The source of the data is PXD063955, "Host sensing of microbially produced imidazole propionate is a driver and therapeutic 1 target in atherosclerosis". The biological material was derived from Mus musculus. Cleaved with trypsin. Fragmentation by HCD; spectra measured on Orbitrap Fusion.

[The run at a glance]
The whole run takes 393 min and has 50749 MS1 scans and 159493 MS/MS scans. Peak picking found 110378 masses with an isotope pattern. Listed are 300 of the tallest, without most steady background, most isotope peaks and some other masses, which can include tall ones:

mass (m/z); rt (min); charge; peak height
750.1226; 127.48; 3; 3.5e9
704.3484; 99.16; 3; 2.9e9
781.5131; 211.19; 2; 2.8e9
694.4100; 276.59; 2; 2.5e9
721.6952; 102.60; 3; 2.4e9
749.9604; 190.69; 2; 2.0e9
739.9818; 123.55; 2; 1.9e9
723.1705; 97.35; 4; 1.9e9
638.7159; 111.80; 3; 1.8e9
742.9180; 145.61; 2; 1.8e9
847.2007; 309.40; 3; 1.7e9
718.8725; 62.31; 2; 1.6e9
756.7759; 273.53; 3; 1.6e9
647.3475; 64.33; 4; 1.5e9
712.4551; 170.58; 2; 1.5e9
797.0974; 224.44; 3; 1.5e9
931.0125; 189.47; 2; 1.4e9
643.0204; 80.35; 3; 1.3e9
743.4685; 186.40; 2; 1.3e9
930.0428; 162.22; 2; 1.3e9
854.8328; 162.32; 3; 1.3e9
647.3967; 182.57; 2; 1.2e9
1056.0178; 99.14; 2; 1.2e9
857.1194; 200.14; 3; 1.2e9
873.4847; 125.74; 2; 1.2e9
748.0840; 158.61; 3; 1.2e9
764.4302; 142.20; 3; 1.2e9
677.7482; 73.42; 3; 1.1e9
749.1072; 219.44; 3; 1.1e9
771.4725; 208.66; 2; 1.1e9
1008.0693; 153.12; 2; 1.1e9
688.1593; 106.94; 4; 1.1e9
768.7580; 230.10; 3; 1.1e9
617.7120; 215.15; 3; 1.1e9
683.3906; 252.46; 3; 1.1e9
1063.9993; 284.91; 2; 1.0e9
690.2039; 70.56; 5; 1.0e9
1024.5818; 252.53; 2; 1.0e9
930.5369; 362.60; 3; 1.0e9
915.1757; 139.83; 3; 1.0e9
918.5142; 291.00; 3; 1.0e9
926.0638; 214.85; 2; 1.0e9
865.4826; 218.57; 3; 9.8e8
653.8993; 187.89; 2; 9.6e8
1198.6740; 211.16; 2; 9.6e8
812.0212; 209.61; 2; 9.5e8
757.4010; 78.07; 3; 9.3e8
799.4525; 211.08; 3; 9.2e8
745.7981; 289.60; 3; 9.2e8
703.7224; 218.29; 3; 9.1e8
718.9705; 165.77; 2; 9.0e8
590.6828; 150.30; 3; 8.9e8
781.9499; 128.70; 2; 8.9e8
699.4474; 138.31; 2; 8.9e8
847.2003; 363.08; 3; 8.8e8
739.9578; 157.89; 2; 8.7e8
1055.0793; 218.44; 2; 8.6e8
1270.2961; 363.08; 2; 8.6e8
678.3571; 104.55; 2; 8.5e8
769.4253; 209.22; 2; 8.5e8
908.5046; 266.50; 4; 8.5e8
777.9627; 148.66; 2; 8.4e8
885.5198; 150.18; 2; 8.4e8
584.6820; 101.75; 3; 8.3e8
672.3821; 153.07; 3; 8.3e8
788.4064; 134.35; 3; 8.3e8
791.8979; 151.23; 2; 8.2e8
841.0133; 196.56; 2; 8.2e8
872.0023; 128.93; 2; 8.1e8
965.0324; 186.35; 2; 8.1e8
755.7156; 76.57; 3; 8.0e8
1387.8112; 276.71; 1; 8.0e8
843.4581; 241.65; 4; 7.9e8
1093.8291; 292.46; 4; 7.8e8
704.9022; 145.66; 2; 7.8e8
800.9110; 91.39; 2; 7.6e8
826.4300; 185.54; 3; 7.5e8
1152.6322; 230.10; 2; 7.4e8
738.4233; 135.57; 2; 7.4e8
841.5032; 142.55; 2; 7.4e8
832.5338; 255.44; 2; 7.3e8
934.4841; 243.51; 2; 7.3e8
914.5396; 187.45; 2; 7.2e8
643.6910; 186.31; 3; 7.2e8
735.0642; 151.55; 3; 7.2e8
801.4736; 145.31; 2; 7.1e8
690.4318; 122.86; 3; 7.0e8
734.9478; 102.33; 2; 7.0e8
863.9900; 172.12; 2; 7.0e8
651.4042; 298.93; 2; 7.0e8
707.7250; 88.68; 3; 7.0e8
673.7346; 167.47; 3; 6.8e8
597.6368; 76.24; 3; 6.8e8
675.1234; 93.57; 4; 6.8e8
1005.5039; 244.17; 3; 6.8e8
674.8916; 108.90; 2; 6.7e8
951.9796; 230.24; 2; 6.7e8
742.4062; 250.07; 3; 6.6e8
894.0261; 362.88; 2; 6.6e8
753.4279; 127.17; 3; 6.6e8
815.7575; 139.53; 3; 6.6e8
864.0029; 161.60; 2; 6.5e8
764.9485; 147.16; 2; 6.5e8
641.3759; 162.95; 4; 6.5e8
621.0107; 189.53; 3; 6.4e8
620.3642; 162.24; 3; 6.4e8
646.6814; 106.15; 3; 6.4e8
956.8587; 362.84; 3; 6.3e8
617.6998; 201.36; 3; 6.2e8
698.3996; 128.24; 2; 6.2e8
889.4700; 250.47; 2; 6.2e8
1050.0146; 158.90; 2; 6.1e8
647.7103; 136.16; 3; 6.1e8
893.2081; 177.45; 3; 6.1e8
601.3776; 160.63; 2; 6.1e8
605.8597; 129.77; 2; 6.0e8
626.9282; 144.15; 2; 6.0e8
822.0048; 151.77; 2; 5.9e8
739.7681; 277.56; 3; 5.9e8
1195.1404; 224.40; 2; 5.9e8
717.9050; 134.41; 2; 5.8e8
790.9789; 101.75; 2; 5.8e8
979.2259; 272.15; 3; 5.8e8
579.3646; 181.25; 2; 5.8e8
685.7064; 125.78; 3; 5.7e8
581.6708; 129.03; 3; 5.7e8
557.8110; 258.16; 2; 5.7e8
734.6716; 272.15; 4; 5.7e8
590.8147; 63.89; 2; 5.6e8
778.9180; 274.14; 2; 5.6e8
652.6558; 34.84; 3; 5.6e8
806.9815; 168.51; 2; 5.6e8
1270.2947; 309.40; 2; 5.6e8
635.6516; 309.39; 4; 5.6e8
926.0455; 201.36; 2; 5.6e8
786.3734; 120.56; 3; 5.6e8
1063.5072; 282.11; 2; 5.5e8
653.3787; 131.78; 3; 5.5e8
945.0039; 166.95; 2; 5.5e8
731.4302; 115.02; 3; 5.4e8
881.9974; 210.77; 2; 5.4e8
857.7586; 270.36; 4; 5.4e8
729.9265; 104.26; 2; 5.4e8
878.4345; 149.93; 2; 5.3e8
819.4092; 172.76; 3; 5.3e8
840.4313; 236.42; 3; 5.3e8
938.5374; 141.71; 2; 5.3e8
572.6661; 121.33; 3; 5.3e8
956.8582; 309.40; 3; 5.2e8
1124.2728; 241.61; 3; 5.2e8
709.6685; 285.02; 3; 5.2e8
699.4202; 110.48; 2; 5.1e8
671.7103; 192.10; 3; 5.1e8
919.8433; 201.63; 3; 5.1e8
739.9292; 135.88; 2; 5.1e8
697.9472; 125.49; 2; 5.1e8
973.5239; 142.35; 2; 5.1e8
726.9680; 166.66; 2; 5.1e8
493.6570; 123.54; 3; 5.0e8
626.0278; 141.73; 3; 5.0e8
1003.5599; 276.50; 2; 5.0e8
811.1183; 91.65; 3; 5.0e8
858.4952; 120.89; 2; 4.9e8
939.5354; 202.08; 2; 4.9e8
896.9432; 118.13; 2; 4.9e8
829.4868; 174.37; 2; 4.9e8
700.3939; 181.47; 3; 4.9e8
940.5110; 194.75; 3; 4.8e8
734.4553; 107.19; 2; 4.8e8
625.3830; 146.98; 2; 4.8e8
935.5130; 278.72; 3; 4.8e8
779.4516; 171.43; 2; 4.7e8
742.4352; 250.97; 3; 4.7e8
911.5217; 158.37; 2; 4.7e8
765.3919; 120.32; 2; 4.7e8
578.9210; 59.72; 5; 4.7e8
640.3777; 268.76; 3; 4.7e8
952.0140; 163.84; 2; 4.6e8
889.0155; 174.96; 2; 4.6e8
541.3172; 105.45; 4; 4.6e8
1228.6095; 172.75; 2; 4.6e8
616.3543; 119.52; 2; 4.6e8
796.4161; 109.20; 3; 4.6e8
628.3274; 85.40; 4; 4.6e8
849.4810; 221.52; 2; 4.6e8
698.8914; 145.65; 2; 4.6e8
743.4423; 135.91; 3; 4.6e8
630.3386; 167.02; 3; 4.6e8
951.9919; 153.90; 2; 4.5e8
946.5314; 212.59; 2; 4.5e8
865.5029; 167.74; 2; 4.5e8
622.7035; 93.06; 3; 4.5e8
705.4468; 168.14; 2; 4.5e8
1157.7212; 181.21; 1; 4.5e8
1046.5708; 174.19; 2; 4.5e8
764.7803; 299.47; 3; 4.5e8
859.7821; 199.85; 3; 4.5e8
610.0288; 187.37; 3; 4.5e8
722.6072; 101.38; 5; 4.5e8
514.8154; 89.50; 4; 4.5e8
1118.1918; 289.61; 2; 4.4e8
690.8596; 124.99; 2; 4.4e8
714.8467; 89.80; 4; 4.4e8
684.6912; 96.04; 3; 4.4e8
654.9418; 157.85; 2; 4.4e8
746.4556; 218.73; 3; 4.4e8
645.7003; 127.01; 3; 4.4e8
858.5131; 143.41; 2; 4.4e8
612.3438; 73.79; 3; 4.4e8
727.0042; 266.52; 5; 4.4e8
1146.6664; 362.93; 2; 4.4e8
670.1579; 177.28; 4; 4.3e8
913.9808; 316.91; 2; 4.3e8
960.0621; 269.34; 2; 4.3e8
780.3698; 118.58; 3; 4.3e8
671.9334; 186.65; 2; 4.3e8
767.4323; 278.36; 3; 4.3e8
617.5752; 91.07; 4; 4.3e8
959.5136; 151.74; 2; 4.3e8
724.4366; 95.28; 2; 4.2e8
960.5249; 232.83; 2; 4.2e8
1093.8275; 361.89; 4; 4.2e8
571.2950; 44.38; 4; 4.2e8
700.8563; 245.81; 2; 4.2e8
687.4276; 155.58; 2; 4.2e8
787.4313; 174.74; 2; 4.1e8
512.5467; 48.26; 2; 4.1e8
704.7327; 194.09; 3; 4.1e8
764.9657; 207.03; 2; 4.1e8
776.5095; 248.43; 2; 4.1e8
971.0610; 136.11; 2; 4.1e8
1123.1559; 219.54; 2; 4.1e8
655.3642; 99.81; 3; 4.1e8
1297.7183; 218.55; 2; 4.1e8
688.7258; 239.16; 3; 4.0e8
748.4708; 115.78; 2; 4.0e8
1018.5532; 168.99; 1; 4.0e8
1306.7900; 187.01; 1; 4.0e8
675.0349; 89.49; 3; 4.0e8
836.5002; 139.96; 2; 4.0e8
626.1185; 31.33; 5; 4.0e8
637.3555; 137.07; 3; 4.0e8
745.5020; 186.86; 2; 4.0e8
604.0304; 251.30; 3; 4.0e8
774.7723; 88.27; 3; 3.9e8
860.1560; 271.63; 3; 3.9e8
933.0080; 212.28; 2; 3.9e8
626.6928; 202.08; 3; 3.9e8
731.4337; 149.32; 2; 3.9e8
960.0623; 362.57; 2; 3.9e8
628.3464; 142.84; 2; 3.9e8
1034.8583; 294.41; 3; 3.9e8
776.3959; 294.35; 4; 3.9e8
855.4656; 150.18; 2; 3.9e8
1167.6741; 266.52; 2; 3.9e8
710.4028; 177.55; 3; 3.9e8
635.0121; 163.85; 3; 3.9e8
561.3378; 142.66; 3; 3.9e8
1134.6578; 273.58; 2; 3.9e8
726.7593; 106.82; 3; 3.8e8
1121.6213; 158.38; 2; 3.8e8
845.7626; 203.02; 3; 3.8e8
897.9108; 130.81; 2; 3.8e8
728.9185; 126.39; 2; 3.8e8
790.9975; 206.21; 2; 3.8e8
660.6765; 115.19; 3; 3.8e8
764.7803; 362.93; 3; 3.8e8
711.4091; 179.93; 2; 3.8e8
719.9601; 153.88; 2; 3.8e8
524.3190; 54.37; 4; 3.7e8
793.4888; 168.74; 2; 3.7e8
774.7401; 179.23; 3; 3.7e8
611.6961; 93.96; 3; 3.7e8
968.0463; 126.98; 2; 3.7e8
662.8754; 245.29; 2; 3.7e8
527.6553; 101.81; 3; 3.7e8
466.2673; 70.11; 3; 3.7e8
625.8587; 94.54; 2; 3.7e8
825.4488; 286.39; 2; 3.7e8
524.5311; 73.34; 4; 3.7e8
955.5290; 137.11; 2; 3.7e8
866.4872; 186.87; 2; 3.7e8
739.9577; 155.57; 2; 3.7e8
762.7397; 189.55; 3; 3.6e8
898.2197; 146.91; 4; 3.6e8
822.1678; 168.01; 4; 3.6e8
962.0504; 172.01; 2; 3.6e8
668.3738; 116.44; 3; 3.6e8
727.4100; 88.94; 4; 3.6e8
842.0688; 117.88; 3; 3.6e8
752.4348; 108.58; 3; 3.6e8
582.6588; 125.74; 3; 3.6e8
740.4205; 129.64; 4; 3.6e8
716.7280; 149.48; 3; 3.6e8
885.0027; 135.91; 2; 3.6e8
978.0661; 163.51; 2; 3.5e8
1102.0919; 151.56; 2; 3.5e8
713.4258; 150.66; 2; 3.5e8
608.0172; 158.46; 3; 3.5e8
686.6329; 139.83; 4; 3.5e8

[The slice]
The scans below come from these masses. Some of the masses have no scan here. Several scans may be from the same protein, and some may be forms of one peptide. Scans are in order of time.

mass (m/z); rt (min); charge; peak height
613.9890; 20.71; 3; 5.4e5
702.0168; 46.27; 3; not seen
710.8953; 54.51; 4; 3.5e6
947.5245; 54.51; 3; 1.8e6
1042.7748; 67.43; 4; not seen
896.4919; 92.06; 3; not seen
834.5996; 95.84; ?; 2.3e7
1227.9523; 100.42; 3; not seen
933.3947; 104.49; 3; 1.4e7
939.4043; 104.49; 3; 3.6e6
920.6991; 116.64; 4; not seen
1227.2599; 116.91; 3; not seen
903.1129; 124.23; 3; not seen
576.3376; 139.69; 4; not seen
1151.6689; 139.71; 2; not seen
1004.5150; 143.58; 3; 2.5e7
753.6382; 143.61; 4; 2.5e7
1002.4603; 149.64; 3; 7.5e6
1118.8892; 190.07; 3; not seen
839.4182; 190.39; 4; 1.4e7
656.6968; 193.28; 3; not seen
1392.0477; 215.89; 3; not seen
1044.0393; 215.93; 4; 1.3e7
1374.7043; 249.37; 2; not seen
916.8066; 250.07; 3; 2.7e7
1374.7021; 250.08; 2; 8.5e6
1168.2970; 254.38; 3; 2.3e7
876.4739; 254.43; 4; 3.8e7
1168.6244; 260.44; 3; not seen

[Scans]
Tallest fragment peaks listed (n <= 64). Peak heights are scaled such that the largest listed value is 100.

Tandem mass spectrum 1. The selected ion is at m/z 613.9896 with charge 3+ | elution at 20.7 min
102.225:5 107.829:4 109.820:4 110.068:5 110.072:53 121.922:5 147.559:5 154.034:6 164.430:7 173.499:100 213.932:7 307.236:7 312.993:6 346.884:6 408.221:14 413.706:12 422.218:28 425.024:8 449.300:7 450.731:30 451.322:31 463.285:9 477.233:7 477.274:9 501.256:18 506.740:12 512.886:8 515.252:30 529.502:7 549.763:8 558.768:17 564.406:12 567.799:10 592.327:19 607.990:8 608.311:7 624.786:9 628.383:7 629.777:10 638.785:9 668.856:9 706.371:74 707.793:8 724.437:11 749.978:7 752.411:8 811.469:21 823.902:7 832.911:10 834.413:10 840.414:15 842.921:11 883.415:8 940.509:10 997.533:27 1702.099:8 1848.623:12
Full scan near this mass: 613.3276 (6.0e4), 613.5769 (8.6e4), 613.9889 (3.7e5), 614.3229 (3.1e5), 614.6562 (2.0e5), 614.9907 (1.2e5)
Peptide candidates:
1) (+304.21)-GTENHGESC(+57.02)LK(+304.21) - 99%
Assigned peaks: 451.322 = y1 | 564.406 = y2 | 724.437 = y3 | 811.469 = y4 | 940.509 = y5 | 997.533 = y6 | 567.799 = y7++ | 463.285 = b2 | 592.327 = b3 | 706.371 = b4 | 422.218 = b5++ | 450.731 = b6++ | 515.252 = b7++ | 558.768 = b8++ | 638.785 = b9++ | 413.706 = b5-NH3++ | 506.740 = b7-NH3++ | 549.763 = b8-H2O++ | 629.777 = b9-H2O++ | 607.990 = precursor-H2O+++ | 608.311 = precursor-NH3+++ | 110.072 = H immonium

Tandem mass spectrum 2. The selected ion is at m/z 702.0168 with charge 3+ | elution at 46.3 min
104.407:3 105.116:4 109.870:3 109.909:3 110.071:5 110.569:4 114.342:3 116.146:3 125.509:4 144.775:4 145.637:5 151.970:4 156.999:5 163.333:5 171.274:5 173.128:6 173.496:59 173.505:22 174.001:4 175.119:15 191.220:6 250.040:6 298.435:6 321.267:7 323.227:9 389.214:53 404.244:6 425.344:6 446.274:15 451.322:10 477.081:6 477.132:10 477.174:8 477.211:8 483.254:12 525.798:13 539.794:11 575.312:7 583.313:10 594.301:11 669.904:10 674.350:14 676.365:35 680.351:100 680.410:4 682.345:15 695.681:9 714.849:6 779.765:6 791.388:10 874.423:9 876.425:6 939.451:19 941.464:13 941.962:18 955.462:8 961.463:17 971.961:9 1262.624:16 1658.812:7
Peptide candidates:
1) (+304.21)-RGSGDTSISM(+15.99)DTEASIR at M+1 - 99%
Assigned peaks: 175.119 = y1 | 446.274 = y4 | 575.312 = y5 | 676.365 = y6 | 791.388 = y7 | 389.214 = b5++ | 483.254 = b7++ | 539.794 = b8++ | 583.313 = b9++ | 961.463 = y9-CH4SO | 1262.624 = y12-CH4SO | 680.351 = precursor-CH4SO+++ | 695.681 = precursor-H2O+++

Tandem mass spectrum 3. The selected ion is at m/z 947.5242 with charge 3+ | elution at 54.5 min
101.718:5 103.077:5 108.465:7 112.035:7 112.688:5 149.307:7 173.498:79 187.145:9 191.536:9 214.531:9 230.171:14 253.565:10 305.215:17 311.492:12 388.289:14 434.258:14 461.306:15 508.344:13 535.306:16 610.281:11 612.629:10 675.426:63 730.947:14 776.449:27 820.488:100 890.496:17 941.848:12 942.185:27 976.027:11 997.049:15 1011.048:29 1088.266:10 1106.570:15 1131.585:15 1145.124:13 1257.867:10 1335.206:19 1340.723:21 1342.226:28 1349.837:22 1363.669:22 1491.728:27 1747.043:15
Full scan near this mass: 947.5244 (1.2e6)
Peptide candidates:
1) (+304.21)-ETLQNSEQEQPK(+304.21)PNTGK(+304.21) - 99%
Assigned peaks: 508.344 = y2 | 820.488 = y5 | 1349.837 = y7 | 675.426 = y7++ | 434.258 = b1 | 535.306 = b2 | 776.449 = b4 | 890.496 = b5 | 1106.570 = b7 | 1363.669 = b9 | 1491.728 = b10 | 1011.048 = b12++ | 730.947 = y8-NH3++ | 1145.124 = y15-NH3++ | 941.848 = precursor-NH3+++ | 305.215 = cleaved tag | 942.185 = precursor-NH3+++ M+1

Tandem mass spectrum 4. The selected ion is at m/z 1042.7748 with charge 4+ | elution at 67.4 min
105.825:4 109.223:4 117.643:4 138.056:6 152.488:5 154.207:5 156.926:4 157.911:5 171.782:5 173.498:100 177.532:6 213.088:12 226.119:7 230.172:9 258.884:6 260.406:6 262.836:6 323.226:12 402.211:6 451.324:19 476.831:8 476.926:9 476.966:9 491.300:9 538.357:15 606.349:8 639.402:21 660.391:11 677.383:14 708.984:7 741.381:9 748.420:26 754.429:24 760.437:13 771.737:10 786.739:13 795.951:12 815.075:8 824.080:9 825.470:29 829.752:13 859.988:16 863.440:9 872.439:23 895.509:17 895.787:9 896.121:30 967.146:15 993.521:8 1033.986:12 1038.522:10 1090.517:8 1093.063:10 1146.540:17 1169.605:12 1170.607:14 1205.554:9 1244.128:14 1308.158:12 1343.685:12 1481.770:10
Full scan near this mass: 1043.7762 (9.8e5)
Peptide candidates:
1) (+304.21)-DEK(+304.21)PIQAEAQASPGAPINQSGHQDTTGPGSTDAQR - 90%
Assigned peaks: 1090.517 = y11 | 1205.554 = y12 | 1033.986 = y20++ | 1146.540 = y23++ | 491.300 = b3++ | 660.391 = b6++ | 760.437 = b8++ | 795.951 = b9++ | 859.988 = b10++ | 895.509 = b11++ | 1038.522 = precursor-NH3++++

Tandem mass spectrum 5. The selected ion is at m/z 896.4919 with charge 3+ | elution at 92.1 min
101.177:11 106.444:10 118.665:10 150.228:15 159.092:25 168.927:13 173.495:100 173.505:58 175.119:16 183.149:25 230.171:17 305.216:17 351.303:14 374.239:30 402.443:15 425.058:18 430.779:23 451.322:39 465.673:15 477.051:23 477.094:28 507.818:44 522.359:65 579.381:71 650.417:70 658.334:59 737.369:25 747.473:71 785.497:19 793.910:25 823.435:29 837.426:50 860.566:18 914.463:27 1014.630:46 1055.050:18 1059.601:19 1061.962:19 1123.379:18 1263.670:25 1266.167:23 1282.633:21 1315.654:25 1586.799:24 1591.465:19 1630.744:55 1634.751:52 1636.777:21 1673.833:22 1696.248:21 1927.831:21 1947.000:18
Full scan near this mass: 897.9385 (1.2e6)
Peptide candidates:
1) (+304.21)-AENQRPAEDSALSPGPLAGAK(+304.21) - 90%
Assigned peaks: 451.322 = y1 | 522.359 = y2 | 579.381 = y3 | 650.417 = y4 | 430.779 = y6++ | 1014.630 = y8 | 507.818 = y8++ | 1315.654 = b9 | 658.334 = b9++ | 737.369 = b11++ | 1586.799 = b12 | 793.910 = b12++ | 1673.833 = b13 | 837.426 = b13++ | 914.463 = b15++ | 1055.050 = b18++ | 305.216 = cleaved tag

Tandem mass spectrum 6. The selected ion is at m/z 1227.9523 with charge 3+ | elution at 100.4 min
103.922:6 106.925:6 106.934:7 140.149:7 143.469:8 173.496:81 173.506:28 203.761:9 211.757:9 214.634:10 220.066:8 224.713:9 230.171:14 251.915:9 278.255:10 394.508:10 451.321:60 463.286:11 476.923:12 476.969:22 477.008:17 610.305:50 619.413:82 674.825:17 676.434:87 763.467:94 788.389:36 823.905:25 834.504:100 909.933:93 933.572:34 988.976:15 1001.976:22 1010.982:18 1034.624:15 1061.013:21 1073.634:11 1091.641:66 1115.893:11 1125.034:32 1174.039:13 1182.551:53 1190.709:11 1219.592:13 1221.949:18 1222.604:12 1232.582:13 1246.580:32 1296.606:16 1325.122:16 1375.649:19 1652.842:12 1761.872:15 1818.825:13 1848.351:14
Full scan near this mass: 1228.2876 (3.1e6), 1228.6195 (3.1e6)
Peptide candidates:
1) (+304.21)-GTGGNQREDEVQAGDTTVEDQVGTVASGPAK(+304.21) - 99%
Assigned peaks: 451.321 = y1 | 619.413 = y3 | 676.434 = y4 | 763.467 = y5 | 834.504 = y6 | 933.572 = y7 | 1034.624 = y8 | 1091.641 = y9 | 1190.709 = y10 | 463.286 = b2 | 1219.592 = b9 | 610.305 = b9++ | 674.825 = b10++ | 788.389 = b12++ | 823.905 = b13++ | 909.933 = b15++ | 1010.982 = b17++ | 1125.034 = b19++ | 1182.551 = b20++ | 1246.580 = b21++ | 1073.634 = y9-H2O | 1001.976 = b17-H2O++ | 1174.039 = b20-NH3++ | 1221.949 = precursor-H2O+++

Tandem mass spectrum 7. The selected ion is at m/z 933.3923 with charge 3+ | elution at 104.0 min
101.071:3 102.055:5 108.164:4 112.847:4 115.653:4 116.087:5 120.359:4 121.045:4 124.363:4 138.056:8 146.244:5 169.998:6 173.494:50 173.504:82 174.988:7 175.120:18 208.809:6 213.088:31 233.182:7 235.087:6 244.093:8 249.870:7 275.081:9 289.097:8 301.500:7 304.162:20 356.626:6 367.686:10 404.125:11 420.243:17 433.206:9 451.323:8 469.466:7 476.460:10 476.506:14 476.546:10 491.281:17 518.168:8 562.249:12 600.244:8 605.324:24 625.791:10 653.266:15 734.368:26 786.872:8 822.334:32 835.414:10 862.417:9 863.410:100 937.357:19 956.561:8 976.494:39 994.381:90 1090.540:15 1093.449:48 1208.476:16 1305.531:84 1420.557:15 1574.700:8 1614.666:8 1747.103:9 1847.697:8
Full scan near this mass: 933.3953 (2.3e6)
Peptide candidates:
1) (+304.21)-DANEELNC(+57.02)QDPDVGDMEEEER - 99%
Assigned peaks: 175.120 = y1 | 304.162 = y2 | 433.206 = y3 | 562.249 = y4 | 822.334 = y6 | 937.357 = y7 | 994.381 = y8 | 1093.449 = y9 | 1208.476 = y10 | 1305.531 = y11 | 653.266 = y11++ | 1420.557 = y12 | 420.243 = b1 | 491.281 = b2 | 605.324 = b3 | 734.368 = b4 | 863.410 = b5 | 976.494 = b6 | 1090.540 = b7 | 835.414 = a5 | 213.088 = internal-DP | 244.093 = internal-NE | 275.081 = internal-NC(+57.02) | 289.097 = internal-C(+57.02)Q | 404.125 = internal-C(+57.02)QD | 518.168 = internal-NC(+57.02)QD | 101.071 = Q immonium | 102.055 = E immonium

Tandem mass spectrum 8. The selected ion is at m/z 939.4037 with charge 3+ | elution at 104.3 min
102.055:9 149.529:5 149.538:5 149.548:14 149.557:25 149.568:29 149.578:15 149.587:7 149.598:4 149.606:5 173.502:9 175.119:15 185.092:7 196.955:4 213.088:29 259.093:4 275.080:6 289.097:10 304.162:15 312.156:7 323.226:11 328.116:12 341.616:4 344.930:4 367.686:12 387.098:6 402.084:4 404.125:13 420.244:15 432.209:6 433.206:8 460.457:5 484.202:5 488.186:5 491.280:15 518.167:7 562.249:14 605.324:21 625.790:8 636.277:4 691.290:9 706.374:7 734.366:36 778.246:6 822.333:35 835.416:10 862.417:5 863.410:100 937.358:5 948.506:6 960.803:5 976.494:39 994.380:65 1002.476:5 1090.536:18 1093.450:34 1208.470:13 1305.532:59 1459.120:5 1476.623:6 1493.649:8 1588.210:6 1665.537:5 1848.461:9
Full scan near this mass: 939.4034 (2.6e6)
Peptide candidates:
1) (+304.21)-DANEELNC(+57.02)QDP(+15.99)DVGDMEEEER at M+2 - 90%
Assigned peaks: 175.119 = y1 | 304.162 = y2 | 433.206 = y3 | 562.249 = y4 | 691.290 = y5 | 822.333 = y6 | 937.358 = y7 | 994.380 = y8 | 1093.450 = y9 | 1208.470 = y10 | 420.244 = b1 | 491.280 = b2 | 605.324 = b3 | 734.366 = b4 | 863.410 = b5 | 976.494 = b6 | 1090.536 = b7 | 1493.649 = b10 | 1476.623 = b10-NH3 | 706.374 = a4 | 835.416 = a5 | 259.093 = internal-EE | 275.080 = internal-NC(+57.02) | 289.097 = internal-C(+57.02)Q | 404.125 = internal-C(+57.02)QD | 518.167 = internal-NC(+57.02)QD | 102.055 = E immonium

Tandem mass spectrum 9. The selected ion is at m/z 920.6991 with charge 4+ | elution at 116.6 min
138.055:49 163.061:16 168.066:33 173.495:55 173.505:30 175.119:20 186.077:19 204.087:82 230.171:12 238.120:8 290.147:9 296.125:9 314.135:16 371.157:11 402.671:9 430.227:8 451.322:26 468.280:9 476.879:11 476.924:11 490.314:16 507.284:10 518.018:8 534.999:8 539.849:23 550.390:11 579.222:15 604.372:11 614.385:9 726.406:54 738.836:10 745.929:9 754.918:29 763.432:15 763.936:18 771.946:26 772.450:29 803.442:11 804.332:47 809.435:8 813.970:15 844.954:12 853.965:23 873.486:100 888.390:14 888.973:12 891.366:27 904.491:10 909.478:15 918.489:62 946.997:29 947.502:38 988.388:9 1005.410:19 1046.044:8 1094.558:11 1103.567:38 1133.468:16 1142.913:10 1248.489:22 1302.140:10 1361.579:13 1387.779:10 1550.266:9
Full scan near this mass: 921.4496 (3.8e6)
Peptide candidates:
1) (+304.21)-QNK(+304.21)VEEDGPTEGPTDILDQNSPQC(+57.02)EDR - 99%
Assigned peaks: 175.119 = y1 | 290.147 = y2 | 579.222 = y4 | 804.332 = y6 | 402.671 = y6++ | 891.366 = y7 | 1005.410 = y8 | 1133.468 = y9 | 1248.489 = y10 | 1361.579 = y11 | 490.314 = b3++ | 539.849 = b4++ | 604.372 = b5++ | 726.406 = b7++ | 754.918 = b8++ | 803.442 = b9++ | 853.965 = b10++ | 918.489 = b11++ | 946.997 = b12++ | 1046.044 = b14++ | 1103.567 = b15++ | 988.388 = y8-NH3 | 844.954 = b10-H2O++ | 909.478 = b11-H2O++ | 1094.558 = b15-H2O++ | 296.125 = internal-PTD-H2O | 314.135 = internal-PTD | 371.157 = internal-DGPT | 947.502 = b12++ M+1

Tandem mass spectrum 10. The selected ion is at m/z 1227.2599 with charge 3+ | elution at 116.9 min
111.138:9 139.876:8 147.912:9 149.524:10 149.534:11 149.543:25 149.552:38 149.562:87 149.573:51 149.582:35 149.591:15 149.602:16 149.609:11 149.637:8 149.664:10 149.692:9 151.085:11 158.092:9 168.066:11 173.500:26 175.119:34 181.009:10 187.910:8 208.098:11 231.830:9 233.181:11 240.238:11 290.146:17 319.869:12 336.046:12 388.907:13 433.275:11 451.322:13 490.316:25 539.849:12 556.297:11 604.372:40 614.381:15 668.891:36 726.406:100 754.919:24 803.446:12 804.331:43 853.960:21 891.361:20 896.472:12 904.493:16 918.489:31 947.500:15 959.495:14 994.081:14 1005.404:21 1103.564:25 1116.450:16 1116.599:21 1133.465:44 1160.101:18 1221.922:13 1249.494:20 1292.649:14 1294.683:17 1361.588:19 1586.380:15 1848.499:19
The same neutral mass as scan 9, in a different charge state and at about the same time. The peaks in common include that scan's b15++, y1, y2, y6, y7, y8, y9 and y11.
Peptide candidates:
1) (+304.21)-QNK(+304.21)VEEDGPTEGPTDILDQNSPQC(+57.02)EDR - 99%
Assigned peaks: 175.119 = y1 | 290.146 = y2 | 804.331 = y6 | 891.361 = y7 | 1005.404 = y8 | 1133.465 = y9 | 1361.588 = y11 | 433.275 = b1 | 490.316 = b3++ | 539.849 = b4++ | 604.372 = b5++ | 668.891 = b6++ | 726.406 = b7++ | 754.919 = b8++ | 803.446 = b9++ | 853.960 = b10++ | 918.489 = b11++ | 1103.564 = b15++ | 1160.101 = b16++ | 158.092 = y1-NH3 | 1116.450 = y9-NH3

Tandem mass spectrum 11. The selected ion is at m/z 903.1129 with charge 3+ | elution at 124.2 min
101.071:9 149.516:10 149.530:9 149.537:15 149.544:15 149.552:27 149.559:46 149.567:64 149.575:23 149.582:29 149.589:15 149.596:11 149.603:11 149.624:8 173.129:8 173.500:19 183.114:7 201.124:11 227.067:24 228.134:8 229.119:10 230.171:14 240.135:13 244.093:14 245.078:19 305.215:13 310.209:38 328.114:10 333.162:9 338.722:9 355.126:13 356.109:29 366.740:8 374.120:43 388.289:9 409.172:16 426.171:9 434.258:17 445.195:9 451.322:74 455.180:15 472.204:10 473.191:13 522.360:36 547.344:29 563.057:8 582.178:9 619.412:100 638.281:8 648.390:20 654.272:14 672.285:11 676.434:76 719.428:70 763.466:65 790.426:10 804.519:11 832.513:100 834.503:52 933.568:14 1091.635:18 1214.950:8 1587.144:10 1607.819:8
Compared with scan 6, the neutral mass is about 974.52 Da lighter. Shared peaks include that scan's y1, y3, y4, y5, y6, y7 and y9. Moved by the same mass: scan 6's b9 to 245.078 (b2 here).
Peptide candidates:
1) EDEVQAGDTTVEDQVGTVASGPAK(+304.21) - 99%
Assigned peaks: 451.322 = y1 | 522.360 = y2 | 619.412 = y3 | 310.209 = y3++ | 676.434 = y4 | 338.722 = y4++ | 763.466 = y5 | 834.503 = y6 | 933.568 = y7 | 1091.635 = y9 | 245.078 = b2 | 374.120 = b3 | 473.191 = b4 | 672.285 = b6 | 227.067 = b2-H2O | 356.109 = b3-H2O | 455.180 = b4-H2O | 654.272 = b6-H2O | 445.195 = a4 | 173.129 = internal-TV-CO | 183.114 = internal-TV-H2O | 201.124 = internal-TV | 228.134 = internal-VQ | 229.119 = internal-EV | 244.093 = internal-DQ | 472.204 = internal-DEVQ | 101.071 = Q immonium | 305.215 = cleaved tag

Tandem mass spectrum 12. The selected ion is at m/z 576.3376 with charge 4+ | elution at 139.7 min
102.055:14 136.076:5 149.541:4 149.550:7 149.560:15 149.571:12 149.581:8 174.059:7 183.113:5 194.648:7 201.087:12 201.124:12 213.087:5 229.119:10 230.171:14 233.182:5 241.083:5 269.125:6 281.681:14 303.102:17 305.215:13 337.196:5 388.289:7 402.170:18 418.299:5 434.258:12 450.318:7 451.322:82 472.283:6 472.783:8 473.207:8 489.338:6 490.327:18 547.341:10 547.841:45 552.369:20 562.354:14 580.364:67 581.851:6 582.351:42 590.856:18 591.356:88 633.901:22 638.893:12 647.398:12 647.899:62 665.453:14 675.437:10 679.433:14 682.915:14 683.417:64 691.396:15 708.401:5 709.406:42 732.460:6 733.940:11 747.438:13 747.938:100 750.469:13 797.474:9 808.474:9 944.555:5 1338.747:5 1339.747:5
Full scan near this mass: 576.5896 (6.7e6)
Peptide candidates:
1) (+304.21)-EIK(+304.21)DSLAEVEEK(+304.21) - 99%
Assigned peaks: 451.322 = y1 | 580.364 = y2 | 709.406 = y3 | 808.474 = y4 | 434.258 = b1 | 547.341 = b2 | 490.327 = b3++ | 547.841 = b4++ | 591.356 = b5++ | 647.899 = b6++ | 683.417 = b7++ | 747.938 = b8++ | 797.474 = b9++ | 562.354 = y2-H2O | 281.681 = y2-H2O++ | 691.396 = y3-H2O | 582.351 = b5-H2O++ | 638.893 = b6-H2O++ | 183.113 = internal-SL-H2O | 201.087 = internal-AE | 201.124 = internal-SL | 229.119 = internal-EV | 102.055 = E immonium | 305.215 = cleaved tag

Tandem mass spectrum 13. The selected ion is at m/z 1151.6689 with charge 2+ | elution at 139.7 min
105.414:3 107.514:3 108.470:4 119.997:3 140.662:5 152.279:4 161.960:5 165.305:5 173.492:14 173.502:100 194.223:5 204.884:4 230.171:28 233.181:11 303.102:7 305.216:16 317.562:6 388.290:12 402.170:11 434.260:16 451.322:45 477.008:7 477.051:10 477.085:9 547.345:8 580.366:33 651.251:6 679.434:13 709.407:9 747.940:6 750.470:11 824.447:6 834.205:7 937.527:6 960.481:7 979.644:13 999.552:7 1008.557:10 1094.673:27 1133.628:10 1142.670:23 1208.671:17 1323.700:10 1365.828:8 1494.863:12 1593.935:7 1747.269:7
Same neutral mass as scan 12, at another charge and at about the same time. Shared peaks include scan 12's b1, b2, b8++, y1, y2 and y3.
Peptide candidates:
1) (+304.21)-EIK(+304.21)DSLAEVEEK(+304.21) - 99%
Assigned peaks: 451.322 = y1 | 580.366 = y2 | 709.407 = y3 | 937.527 = y5 | 1008.557 = y6 | 1208.671 = y8 | 1323.700 = y9 | 434.260 = b1 | 547.345 = b2 | 979.644 = b3 | 1094.673 = b4 | 1365.828 = b7 | 1494.863 = b8 | 747.940 = b8++ | 1593.935 = b9 | 1142.670 = precursor-H2O++ | 305.216 = cleaved tag

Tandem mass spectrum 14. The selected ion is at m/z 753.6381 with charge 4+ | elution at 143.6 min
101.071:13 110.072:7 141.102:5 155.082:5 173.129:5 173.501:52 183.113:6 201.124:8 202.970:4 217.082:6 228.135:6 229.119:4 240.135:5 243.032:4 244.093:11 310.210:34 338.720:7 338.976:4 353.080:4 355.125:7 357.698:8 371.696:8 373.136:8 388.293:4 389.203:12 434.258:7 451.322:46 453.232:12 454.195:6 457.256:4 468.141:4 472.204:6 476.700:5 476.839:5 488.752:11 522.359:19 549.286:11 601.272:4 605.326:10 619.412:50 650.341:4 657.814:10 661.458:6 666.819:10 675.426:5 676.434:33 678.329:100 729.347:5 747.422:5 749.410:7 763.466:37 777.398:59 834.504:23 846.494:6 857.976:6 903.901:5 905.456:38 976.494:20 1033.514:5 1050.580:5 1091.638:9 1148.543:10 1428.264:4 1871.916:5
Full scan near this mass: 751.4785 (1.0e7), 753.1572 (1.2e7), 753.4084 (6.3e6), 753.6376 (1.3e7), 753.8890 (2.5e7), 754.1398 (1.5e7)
Compared with scan 11, this peptide measures about 304.21 Da heavier. Recurring here: that scan's y2, y3, y3++, y4, y4++, y5, y6 and y9. Moved by the same mass: scan 11's b2 to 549.286, b3 to 678.329, b4 to 777.398, b6 to 976.494.
Peptide candidates:
1) (+304.21)-EDEVQAGDTTVEDQVGTVASGPAK(+304.21) - 99%
Assigned peaks: 451.322 = y1 | 522.359 = y2 | 619.412 = y3 | 310.210 = y3++ | 676.434 = y4 | 338.720 = y4++ | 763.466 = y5 | 834.504 = y6 | 1091.638 = y9 | 434.258 = b1 | 549.286 = b2 | 678.329 = b3 | 777.398 = b4 | 905.456 = b5 | 976.494 = b6 | 1033.514 = b7 | 1148.543 = b8 | 155.082 = internal-GP | 173.129 = internal-TV-CO | 183.113 = internal-TV-H2O | 201.124 = internal-TV | 217.082 = internal-DT | 228.135 = internal-VQ | 229.119 = internal-EV | 244.093 = internal-DQ | 355.125 = internal-EDQ-H2O | 373.136 = internal-EDQ | 472.204 = internal-DEVQ | 101.071 = Q immonium

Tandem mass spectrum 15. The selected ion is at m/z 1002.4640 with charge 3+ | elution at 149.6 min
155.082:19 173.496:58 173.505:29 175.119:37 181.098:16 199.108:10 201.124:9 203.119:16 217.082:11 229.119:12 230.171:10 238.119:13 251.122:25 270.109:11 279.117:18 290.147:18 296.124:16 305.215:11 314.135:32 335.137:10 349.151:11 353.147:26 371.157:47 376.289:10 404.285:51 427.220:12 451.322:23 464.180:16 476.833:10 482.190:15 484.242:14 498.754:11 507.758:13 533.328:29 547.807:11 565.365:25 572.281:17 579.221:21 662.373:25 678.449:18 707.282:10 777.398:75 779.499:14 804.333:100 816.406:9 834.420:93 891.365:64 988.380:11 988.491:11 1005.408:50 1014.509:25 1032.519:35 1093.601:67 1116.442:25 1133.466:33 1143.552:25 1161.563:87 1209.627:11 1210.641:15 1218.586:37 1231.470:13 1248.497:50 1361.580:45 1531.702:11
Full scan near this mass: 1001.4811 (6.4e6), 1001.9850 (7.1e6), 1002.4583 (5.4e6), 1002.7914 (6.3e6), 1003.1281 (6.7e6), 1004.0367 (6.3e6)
Relative to scan 10, this peptide measures about 674.39 Da lighter. The peaks in common include scan 10's y1, y2, y6, y7, y8, y9 and y11.
Peptide candidates:
1) (+304.21)-VEEDGPTEGPTDILDQNSPQC(+57.02)EDR - 90%
Assigned peaks: 175.119 = y1 | 290.147 = y2 | 579.221 = y4 | 707.282 = y5 | 804.333 = y6 | 891.365 = y7 | 1005.408 = y8 | 1133.466 = y9 | 1248.497 = y10 | 1361.580 = y11 | 404.285 = b1 | 533.328 = b2 | 662.373 = b3 | 777.398 = b4 | 834.420 = b5 | 1032.519 = b7 | 1161.563 = b8 | 1218.586 = b9 | 1531.702 = b12 | 988.380 = y8-NH3 | 1116.442 = y9-NH3 | 1231.470 = y10-NH3 | 816.406 = b5-H2O | 1014.509 = b7-H2O | 1143.552 = b8-H2O | 376.289 = a1 | 155.082 = internal-GP | 181.098 = internal-PT-H2O | 199.108 = internal-PT | 201.124 = internal-DI-CO | 217.082 = internal-TD | 229.119 = internal-DI | 270.109 = internal-DGP | 296.124 = internal-PTD-H2O | 314.135 = internal-PTD | 371.157 = internal-DGPT | 427.220 = internal-PTDI | 305.215 = cleaved tag

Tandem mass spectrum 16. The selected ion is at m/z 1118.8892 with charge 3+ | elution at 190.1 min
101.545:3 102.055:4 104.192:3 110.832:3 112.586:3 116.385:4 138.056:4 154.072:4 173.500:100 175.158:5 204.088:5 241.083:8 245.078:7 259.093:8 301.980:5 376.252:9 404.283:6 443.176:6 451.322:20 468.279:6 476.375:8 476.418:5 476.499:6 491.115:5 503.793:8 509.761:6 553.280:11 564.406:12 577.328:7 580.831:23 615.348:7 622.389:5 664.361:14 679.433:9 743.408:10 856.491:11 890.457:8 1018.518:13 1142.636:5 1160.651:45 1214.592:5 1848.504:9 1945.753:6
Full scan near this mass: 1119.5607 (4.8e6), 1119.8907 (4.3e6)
Peptide candidates:
1) (+304.21)-ASNSPEQSSC(+57.02)LEGLDSEVPGPTEDLK(+304.21) - 90%
Assigned peaks: 451.322 = y1 | 564.406 = y2 | 679.433 = y3 | 503.793 = y6++ | 1160.651 = y8 | 580.831 = y8++ | 376.252 = b1 | 577.328 = b3 | 664.361 = b4 | 890.457 = b6 | 1018.518 = b7 | 1142.636 = y8-H2O | 743.408 = b5-H2O | 245.078 = internal-ED | 443.176 = internal-PTED | 102.055 = E immonium

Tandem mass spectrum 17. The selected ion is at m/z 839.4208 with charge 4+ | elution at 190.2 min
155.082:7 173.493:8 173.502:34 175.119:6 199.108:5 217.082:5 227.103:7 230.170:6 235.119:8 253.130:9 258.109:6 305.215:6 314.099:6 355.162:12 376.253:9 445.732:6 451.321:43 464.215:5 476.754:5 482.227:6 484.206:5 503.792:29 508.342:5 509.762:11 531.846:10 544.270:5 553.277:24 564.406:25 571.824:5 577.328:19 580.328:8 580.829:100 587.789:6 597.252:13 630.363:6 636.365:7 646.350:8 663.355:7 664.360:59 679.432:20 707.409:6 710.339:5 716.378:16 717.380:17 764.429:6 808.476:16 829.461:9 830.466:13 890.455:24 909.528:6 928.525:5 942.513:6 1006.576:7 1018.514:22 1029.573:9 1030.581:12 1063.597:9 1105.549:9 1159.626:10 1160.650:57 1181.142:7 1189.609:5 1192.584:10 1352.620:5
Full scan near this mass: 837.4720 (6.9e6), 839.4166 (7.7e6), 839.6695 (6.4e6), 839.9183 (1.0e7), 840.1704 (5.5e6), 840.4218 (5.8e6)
The same neutral mass as scan 16, at another charge and at about the same time. The peaks in common include scan 16's b6, b7, y1, y2, y3, y6++, y8 and y8++.
Peptide candidates:
1) (+304.21)-ASNSPEQSSC(+57.02)LEGLDSEVPGPTEDLK(+304.21) - 99%
Assigned peaks: 451.321 = y1 | 564.406 = y2 | 679.432 = y3 | 808.476 = y4 | 909.528 = y5 | 1006.576 = y6 | 503.792 = y6++ | 1063.597 = y7 | 1160.650 = y8 | 580.829 = y8++ | 630.363 = y9++ | 376.253 = b1 | 577.328 = b3 | 664.360 = b4 | 890.455 = b6 | 1018.514 = b7 | 1105.549 = b8 | 1192.584 = b9 | 1352.620 = b10 | 571.824 = y8-H2O++ | 646.350 = b4-H2O | 636.365 = a4 | 155.082 = internal-PG | 199.108 = internal-PT | 217.082 = internal-SE | 227.103 = internal-PE | 258.109 = internal-EQ | 355.162 = internal-PEQ | 482.227 = internal-PGPTE | 597.252 = internal-PGPTED | 305.215 = cleaved tag

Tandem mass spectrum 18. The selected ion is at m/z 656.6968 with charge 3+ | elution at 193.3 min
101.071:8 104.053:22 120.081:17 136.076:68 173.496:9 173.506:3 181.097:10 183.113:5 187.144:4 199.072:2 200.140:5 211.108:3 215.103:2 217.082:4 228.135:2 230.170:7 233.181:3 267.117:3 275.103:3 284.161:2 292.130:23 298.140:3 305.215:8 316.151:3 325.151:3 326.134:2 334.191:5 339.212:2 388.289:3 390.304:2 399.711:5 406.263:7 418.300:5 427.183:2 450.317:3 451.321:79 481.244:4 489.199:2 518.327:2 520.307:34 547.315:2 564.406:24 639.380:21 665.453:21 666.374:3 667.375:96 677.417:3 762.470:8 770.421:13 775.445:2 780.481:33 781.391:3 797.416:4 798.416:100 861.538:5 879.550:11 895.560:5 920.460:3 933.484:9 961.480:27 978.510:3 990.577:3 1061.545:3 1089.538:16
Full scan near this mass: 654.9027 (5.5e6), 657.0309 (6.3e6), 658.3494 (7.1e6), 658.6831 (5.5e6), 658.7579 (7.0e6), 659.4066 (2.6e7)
Peptide candidates:
1) (+304.21)-TNFMYQVDTLK(+304.21) - 99%
Assigned peaks: 451.321 = y1 | 564.406 = y2 | 665.453 = y3 | 780.481 = y4 | 879.550 = y5 | 406.263 = b1 | 520.307 = b2 | 667.375 = b3 | 798.416 = b4 | 961.480 = b5 | 1089.538 = b6 | 762.470 = y4-H2O | 861.538 = y5-H2O | 990.577 = y6-NH3 | 781.391 = b4-NH3 | 639.380 = a3 | 770.421 = a4 | 933.484 = a5 | 1061.545 = a6 | 199.072 = internal-DT-H2O | 200.140 = internal-QV-CO | 215.103 = internal-VD | 217.082 = internal-DT | 228.135 = internal-QV | 292.130 = internal-YQ | 298.140 = internal-VDT-H2O | 316.151 = internal-VDT | 101.071 = Q immonium | 104.053 = M immonium | 120.081 = F immonium | 136.076 = Y immonium | 305.215 = cleaved tag

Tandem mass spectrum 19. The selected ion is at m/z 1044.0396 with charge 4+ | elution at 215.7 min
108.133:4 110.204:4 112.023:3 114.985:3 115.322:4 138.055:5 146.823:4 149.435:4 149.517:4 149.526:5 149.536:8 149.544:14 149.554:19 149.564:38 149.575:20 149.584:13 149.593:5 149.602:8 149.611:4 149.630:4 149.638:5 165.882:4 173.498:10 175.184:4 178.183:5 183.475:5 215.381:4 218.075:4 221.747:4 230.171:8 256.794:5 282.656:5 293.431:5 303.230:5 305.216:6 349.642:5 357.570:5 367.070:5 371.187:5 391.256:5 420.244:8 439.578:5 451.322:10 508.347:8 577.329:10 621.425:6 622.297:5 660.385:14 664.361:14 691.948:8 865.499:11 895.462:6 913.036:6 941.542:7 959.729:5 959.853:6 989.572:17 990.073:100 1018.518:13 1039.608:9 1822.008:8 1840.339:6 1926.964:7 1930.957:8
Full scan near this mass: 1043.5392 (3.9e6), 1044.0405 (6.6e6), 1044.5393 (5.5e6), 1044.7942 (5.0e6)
Compared with scan 17, this peptide measures about 818.48 Da heavier. The peaks in common include scan 17's b3, b4, b7 and y1. Shifted by that mass, divided by the ion's charge: scan 17's y6++ to 913.036 (y11++ here), y8++ to 990.073 (y13++ here), y9++ to 1039.608 (y14++ here).
Peptide candidates:
1) (+304.21)-ASNSPEQSSC(+57.02)LEGLDSEVPGPTEDLK(+304.21)TDLGK(+304.21) - 90%
Assigned peaks: 451.322 = y1 | 508.347 = y2 | 621.425 = y3 | 691.948 = y7++ | 913.036 = y11++ | 941.542 = y12++ | 990.073 = y13++ | 660.385 = y13+++ | 1039.608 = y14++ | 577.329 = b3 | 664.361 = b4 | 1018.518 = b7 | 305.216 = cleaved tag

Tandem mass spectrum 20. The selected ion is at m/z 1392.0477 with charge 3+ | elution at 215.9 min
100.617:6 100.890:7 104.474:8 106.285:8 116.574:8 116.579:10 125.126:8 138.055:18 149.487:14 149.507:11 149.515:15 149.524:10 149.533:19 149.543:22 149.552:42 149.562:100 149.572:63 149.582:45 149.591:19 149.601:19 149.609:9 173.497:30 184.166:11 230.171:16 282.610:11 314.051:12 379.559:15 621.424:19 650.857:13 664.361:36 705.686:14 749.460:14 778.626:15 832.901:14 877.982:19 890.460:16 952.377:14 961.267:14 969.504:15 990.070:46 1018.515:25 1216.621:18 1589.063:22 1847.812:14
Peptide candidates:
1) (+304.21)-ASNSPEQSSC(+57.02)LEGLDSEVPGPTEDLK(+304.21)TDLGK(+304.21) at M+1 - 60%
2) anything else - 40%
Assigned peaks: 621.424 = y3 | 749.460 = y8++ | 990.070 = y13++ | 664.361 = b4 | 890.460 = b6 | 1018.515 = b7

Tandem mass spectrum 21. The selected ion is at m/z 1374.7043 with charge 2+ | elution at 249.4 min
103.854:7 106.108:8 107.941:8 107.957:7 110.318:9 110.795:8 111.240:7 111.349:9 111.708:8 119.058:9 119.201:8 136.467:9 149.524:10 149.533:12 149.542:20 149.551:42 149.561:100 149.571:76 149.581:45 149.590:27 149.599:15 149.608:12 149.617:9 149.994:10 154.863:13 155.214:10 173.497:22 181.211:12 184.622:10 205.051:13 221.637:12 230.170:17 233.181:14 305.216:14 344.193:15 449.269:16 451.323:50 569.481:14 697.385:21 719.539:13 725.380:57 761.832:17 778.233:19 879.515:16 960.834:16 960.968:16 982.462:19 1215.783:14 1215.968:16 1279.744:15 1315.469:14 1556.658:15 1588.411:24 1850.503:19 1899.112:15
Peptide candidates:
1) (+304.21)-GSFEPC(+57.02)PDYILGQTAEIDK(+304.21) - 90%
Assigned peaks: 451.323 = y1 | 879.515 = y5 | 449.269 = b2 | 725.380 = b4 | 982.462 = b6 | 697.385 = a4 | 305.216 = cleaved tag

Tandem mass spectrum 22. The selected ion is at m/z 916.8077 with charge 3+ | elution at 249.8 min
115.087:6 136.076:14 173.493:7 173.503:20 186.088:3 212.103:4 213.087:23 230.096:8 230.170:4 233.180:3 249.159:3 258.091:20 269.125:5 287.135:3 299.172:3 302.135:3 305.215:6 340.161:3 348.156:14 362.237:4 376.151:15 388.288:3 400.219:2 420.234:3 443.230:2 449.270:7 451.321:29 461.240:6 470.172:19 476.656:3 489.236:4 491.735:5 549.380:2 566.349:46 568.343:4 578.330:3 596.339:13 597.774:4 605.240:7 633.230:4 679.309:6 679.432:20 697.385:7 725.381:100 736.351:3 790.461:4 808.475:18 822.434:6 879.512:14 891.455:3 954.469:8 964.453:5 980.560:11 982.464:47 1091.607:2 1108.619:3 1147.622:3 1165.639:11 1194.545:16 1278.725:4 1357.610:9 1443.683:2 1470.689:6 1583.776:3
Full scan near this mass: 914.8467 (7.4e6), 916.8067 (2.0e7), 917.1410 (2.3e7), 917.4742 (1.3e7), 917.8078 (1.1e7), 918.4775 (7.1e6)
Same neutral mass as scan 21, at another charge and at about the same time. The peaks in common include scan 21's b2, b4, b6, y1 and y5.
Peptide candidates:
1) (+304.21)-GSFEPC(+57.02)PDYILGQTAEIDK(+304.21) - 99%
Assigned peaks: 451.321 = y1 | 566.349 = y2 | 679.432 = y3 | 808.475 = y4 | 879.512 = y5 | 980.560 = y6 | 1108.619 = y7 | 1165.639 = y8 | 1278.725 = y9 | 362.237 = b1 | 449.270 = b2 | 596.339 = b3 | 725.381 = b4 | 822.434 = b5 | 982.464 = b6 | 1194.545 = b8 | 1357.610 = b9 | 1470.689 = b10 | 1583.776 = b11 | 790.461 = y4-H2O | 1147.622 = y8-H2O | 578.330 = b3-H2O | 964.453 = b6-H2O | 568.343 = a3 | 697.385 = a4 | 954.469 = a6 | 186.088 = internal-GQ | 213.087 = internal-PD | 230.096 = internal-PC(+57.02)-CO | 258.091 = internal-PC(+57.02) | 269.125 = internal-GQT-H2O | 287.135 = internal-GQT | 299.172 = internal-LGQ | 302.135 = internal-TAE | 376.151 = internal-PDY | 400.219 = internal-LGQT | 470.172 = internal-PC(+57.02)PD | 489.236 = internal-PDYI | 633.230 = internal-PC(+57.02)PDY | 136.076 = Y immonium | 305.215 = cleaved tag

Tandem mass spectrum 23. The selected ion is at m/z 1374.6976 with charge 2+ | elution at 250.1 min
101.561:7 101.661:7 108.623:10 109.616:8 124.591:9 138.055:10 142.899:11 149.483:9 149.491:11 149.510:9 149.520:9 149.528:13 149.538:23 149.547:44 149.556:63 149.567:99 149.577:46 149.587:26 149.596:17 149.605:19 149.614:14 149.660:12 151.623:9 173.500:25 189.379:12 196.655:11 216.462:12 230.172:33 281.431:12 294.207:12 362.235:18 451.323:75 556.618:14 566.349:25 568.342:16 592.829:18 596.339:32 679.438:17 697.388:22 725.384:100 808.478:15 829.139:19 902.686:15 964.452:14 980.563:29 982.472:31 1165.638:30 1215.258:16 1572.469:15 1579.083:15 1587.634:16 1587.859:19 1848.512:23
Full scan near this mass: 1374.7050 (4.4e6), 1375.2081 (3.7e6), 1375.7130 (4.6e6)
Same precursor as scan 21. Recurring here: that scan's b4, b6 and y1.
Peptide candidates:
1) (+304.21)-GSFEPC(+57.02)PDYILGQTAEIDK(+304.21) - 90%
Assigned peaks: 451.323 = y1 | 566.349 = y2 | 679.438 = y3 | 808.478 = y4 | 980.563 = y6 | 1165.638 = y8 | 362.235 = b1 | 596.339 = b3 | 725.384 = b4 | 982.472 = b6 | 964.452 = b6-H2O | 568.342 = a3 | 697.388 = a4

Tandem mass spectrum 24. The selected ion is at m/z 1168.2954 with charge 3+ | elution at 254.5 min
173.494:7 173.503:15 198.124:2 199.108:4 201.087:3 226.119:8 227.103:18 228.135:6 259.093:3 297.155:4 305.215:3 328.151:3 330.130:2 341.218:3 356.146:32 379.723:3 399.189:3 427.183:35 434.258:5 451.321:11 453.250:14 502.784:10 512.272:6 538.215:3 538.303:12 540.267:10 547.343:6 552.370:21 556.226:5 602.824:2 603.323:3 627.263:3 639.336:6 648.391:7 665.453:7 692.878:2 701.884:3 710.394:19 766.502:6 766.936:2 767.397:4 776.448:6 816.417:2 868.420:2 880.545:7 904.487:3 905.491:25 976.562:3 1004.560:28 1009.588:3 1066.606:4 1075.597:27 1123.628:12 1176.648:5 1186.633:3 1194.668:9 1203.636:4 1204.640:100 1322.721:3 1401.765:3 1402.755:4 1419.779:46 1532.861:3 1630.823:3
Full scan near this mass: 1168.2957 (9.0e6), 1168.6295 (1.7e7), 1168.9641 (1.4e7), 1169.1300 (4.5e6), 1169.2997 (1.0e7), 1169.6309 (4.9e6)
Peptide candidates:
1) (+304.21)-ELTQEVAEPEEAIVQIPQAGGENTITK(+304.21) - 99%
Assigned peaks: 451.321 = y1 | 552.370 = y2 | 665.453 = y3 | 766.502 = y4 | 880.545 = y5 | 1009.588 = y6 | 1066.606 = y7 | 1123.628 = y8 | 1194.668 = y9 | 1322.721 = y10 | 1419.779 = y11 | 710.394 = y11++ | 1532.861 = y12 | 766.936 = y12++ | 434.258 = b1 | 547.343 = b2 | 648.391 = b3 | 776.448 = b4 | 905.491 = b5 | 1004.560 = b6 | 1075.597 = b7 | 1204.640 = b8 | 1630.823 = b12 | 1176.648 = y9-H2O | 1401.765 = y11-H2O | 1402.755 = y11-NH3 | 701.884 = y11-NH3++ | 1186.633 = b8-H2O | 976.562 = a6 | 198.124 = internal-PQ-CO | 199.108 = internal-EP-CO | 201.087 = internal-AE | 226.119 = internal-PQ | 227.103 = internal-EP | 228.135 = internal-VQ | 259.093 = internal-EE | 297.155 = internal-PQA | 330.130 = internal-EEA | 341.218 = internal-IVQ | 356.146 = internal-EPE | 427.183 = internal-AEPE | 540.267 = internal-PEEAI | 639.336 = internal-PEEAIV | 305.215 = cleaved tag

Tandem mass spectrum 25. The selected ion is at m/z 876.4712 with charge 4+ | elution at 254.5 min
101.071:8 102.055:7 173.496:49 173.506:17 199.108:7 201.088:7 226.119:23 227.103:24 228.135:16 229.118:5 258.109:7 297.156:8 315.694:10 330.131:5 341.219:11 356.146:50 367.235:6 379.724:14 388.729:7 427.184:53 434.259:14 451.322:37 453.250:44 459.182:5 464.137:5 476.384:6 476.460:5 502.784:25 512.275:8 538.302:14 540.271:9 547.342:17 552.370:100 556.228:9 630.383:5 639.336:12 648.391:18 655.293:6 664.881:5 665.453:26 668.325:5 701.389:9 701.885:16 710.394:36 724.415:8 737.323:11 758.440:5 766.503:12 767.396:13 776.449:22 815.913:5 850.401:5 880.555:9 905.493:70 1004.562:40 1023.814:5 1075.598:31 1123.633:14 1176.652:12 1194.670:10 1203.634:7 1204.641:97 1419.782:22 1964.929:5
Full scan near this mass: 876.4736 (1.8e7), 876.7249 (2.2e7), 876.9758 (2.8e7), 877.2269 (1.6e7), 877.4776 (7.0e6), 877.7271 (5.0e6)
Same neutral mass as scan 24, at another charge and at about the same time. Recurring here: scan 24's y1, y2, y3, y4, y8, y9, y11 and y11++.
Peptide candidates:
1) (+304.21)-ELTQEVAEPEEAIVQIPQAGGENTITK(+304.21) - 99%
Assigned peaks: 451.322 = y1 | 552.370 = y2 | 665.453 = y3 | 766.503 = y4 | 1123.633 = y8 | 1194.670 = y9 | 1419.782 = y11 | 710.394 = y11++ | 434.259 = b1 | 547.342 = b2 | 648.391 = b3 | 776.449 = b4 | 905.493 = b5 | 1004.562 = b6 | 1075.598 = b7 | 1204.641 = b8 | 1176.652 = y9-H2O | 701.389 = y11-H2O++ | 701.885 = y11-NH3++ | 630.383 = b3-H2O | 758.440 = b4-H2O | 199.108 = internal-EP-CO | 201.088 = internal-AE | 226.119 = internal-PQ | 227.103 = internal-EP | 228.135 = internal-VQ | 229.118 = internal-EV | 258.109 = internal-QE | 297.156 = internal-PQA | 330.131 = internal-EEA | 341.219 = internal-IVQ | 356.146 = internal-EPE | 427.184 = internal-AEPE | 540.271 = internal-PEEAI | 639.336 = internal-PEEAIV | 101.071 = Q immonium | 102.055 = E immonium

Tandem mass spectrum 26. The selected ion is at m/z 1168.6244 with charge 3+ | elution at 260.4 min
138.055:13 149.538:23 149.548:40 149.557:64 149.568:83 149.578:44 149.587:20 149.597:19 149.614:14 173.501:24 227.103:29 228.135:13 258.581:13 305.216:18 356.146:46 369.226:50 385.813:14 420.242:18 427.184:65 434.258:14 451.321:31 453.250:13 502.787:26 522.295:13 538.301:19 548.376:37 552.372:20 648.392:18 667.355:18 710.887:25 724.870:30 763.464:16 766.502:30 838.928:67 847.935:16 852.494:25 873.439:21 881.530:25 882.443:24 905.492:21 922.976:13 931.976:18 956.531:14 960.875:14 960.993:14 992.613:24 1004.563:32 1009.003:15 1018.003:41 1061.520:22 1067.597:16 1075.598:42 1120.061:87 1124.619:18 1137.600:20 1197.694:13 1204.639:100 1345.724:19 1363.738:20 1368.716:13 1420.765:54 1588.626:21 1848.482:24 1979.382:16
Relative to scan 24, the neutral mass is about 0.99 Da heavier. Shared peaks include scan 24's b3, b5, b6, b7, b8, y1, y2 and y4. Shifted by that mass, divided by the ion's charge: scan 24's y5 to 881.530, y7 to 1067.597, y8 to 1124.619, y11 to 1420.765, y11++ to 710.887.
Peptide candidates:
1) (+304.21)-ELTQEVAEPEEAIVQIPQAGGEN(+0.98)TITK(+304.21) - 99%
Assigned peaks: 451.321 = y1 | 552.372 = y2 | 766.502 = y4 | 881.530 = y5 | 1067.597 = y7 | 1124.619 = y8 | 1420.765 = y11 | 710.887 = y11++ | 434.258 = b1 | 648.392 = b3 | 905.492 = b5 | 1004.563 = b6 | 1075.598 = b7 | 1204.639 = b8 | 356.146 = internal-EPE | 427.184 = internal-AEPE | 305.216 = cleaved tag

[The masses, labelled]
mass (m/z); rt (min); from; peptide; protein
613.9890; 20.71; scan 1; (+304.21)-GTENHGESC(+57.02)LK(+304.21); Lrrfip1
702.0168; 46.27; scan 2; (+304.21)-RGSGDTSISM(+15.99)DTEASIR at M+1; Lrrfip1
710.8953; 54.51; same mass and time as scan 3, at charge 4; (+304.21)-ETLQNSEQEQPK(+304.21)PNTGK(+304.21); Lrrfip1
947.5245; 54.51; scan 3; (+304.21)-ETLQNSEQEQPK(+304.21)PNTGK(+304.21); Lrrfip1
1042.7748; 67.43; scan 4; (+304.21)-DEK(+304.21)PIQAEAQASPGAPINQSGHQDTTGPGSTDAQR; Lrrfip1
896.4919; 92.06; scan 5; (+304.21)-AENQRPAEDSALSPGPLAGAK(+304.21); Lrrfip1
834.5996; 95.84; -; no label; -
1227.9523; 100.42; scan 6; (+304.21)-GTGGNQREDEVQAGDTTVEDQVGTVASGPAK(+304.21); Lrrfip1
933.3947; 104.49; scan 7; (+304.21)-DANEELNC(+57.02)QDPDVGDMEEEER; Lrrfip1
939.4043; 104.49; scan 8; (+304.21)-DANEELNC(+57.02)QDP(+15.99)DVGDMEEEER at M+2; Lrrfip1
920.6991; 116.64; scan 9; (+304.21)-QNK(+304.21)VEEDGPTEGPTDILDQNSPQC(+57.02)EDR; Lrrfip1
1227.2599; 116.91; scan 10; (+304.21)-QNK(+304.21)VEEDGPTEGPTDILDQNSPQC(+57.02)EDR; Lrrfip1
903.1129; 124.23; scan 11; EDEVQAGDTTVEDQVGTVASGPAK(+304.21); Lrrfip1
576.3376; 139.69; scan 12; (+304.21)-EIK(+304.21)DSLAEVEEK(+304.21); Lrrfip1
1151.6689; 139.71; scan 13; (+304.21)-EIK(+304.21)DSLAEVEEK(+304.21); Lrrfip1
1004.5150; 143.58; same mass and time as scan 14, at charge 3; (+304.21)-EDEVQAGDTTVEDQVGTVASGPAK(+304.21); Lrrfip1
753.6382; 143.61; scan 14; (+304.21)-EDEVQAGDTTVEDQVGTVASGPAK(+304.21); Lrrfip1
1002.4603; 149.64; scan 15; (+304.21)-VEEDGPTEGPTDILDQNSPQC(+57.02)EDR; Lrrfip1
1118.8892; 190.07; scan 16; (+304.21)-ASNSPEQSSC(+57.02)LEGLDSEVPGPTEDLK(+304.21); Lrrfip1
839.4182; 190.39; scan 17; (+304.21)-ASNSPEQSSC(+57.02)LEGLDSEVPGPTEDLK(+304.21); Lrrfip1
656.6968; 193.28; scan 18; (+304.21)-TNFMYQVDTLK(+304.21); Lrrfip1
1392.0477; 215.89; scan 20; (+304.21)-ASNSPEQSSC(+57.02)LEGLDSEVPGPTEDLK(+304.21)TDLGK(+304.21) at M+1 (uncertain); Lrrfip1, if the peptide is right
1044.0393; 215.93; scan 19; (+304.21)-ASNSPEQSSC(+57.02)LEGLDSEVPGPTEDLK(+304.21)TDLGK(+304.21); Lrrfip1
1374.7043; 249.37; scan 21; (+304.21)-GSFEPC(+57.02)PDYILGQTAEIDK(+304.21); Lrrfip1
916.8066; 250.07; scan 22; (+304.21)-GSFEPC(+57.02)PDYILGQTAEIDK(+304.21); Lrrfip1
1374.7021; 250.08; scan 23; (+304.21)-GSFEPC(+57.02)PDYILGQTAEIDK(+304.21); Lrrfip1
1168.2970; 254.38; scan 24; (+304.21)-ELTQEVAEPEEAIVQIPQAGGENTITK(+304.21); Lrrfip1
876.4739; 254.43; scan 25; (+304.21)-ELTQEVAEPEEAIVQIPQAGGENTITK(+304.21); Lrrfip1
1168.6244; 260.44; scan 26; (+304.21)-ELTQEVAEPEEAIVQIPQAGGEN(+0.98)TITK(+304.21); Lrrfip1

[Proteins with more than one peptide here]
- Scans 1, 2, 3, 4, 5, 6, 7, 8, 9, 10, 11, 12, 13, 14, 15, 16, 17, 18, 19, 21, 22, 23, 24, 25 and 26: 16 peptides of Leucine-rich repeat flightless-interacting protein 1 (Lrrfip1, Q3UZ39). These scans cover residues 86-114, 130-140, 260-276, 290-310, 345-394, 402-432, 436-446, 456-482, 490-524, 573-593 and 629-655 of its 729 residues. Scan 20 may belong here too.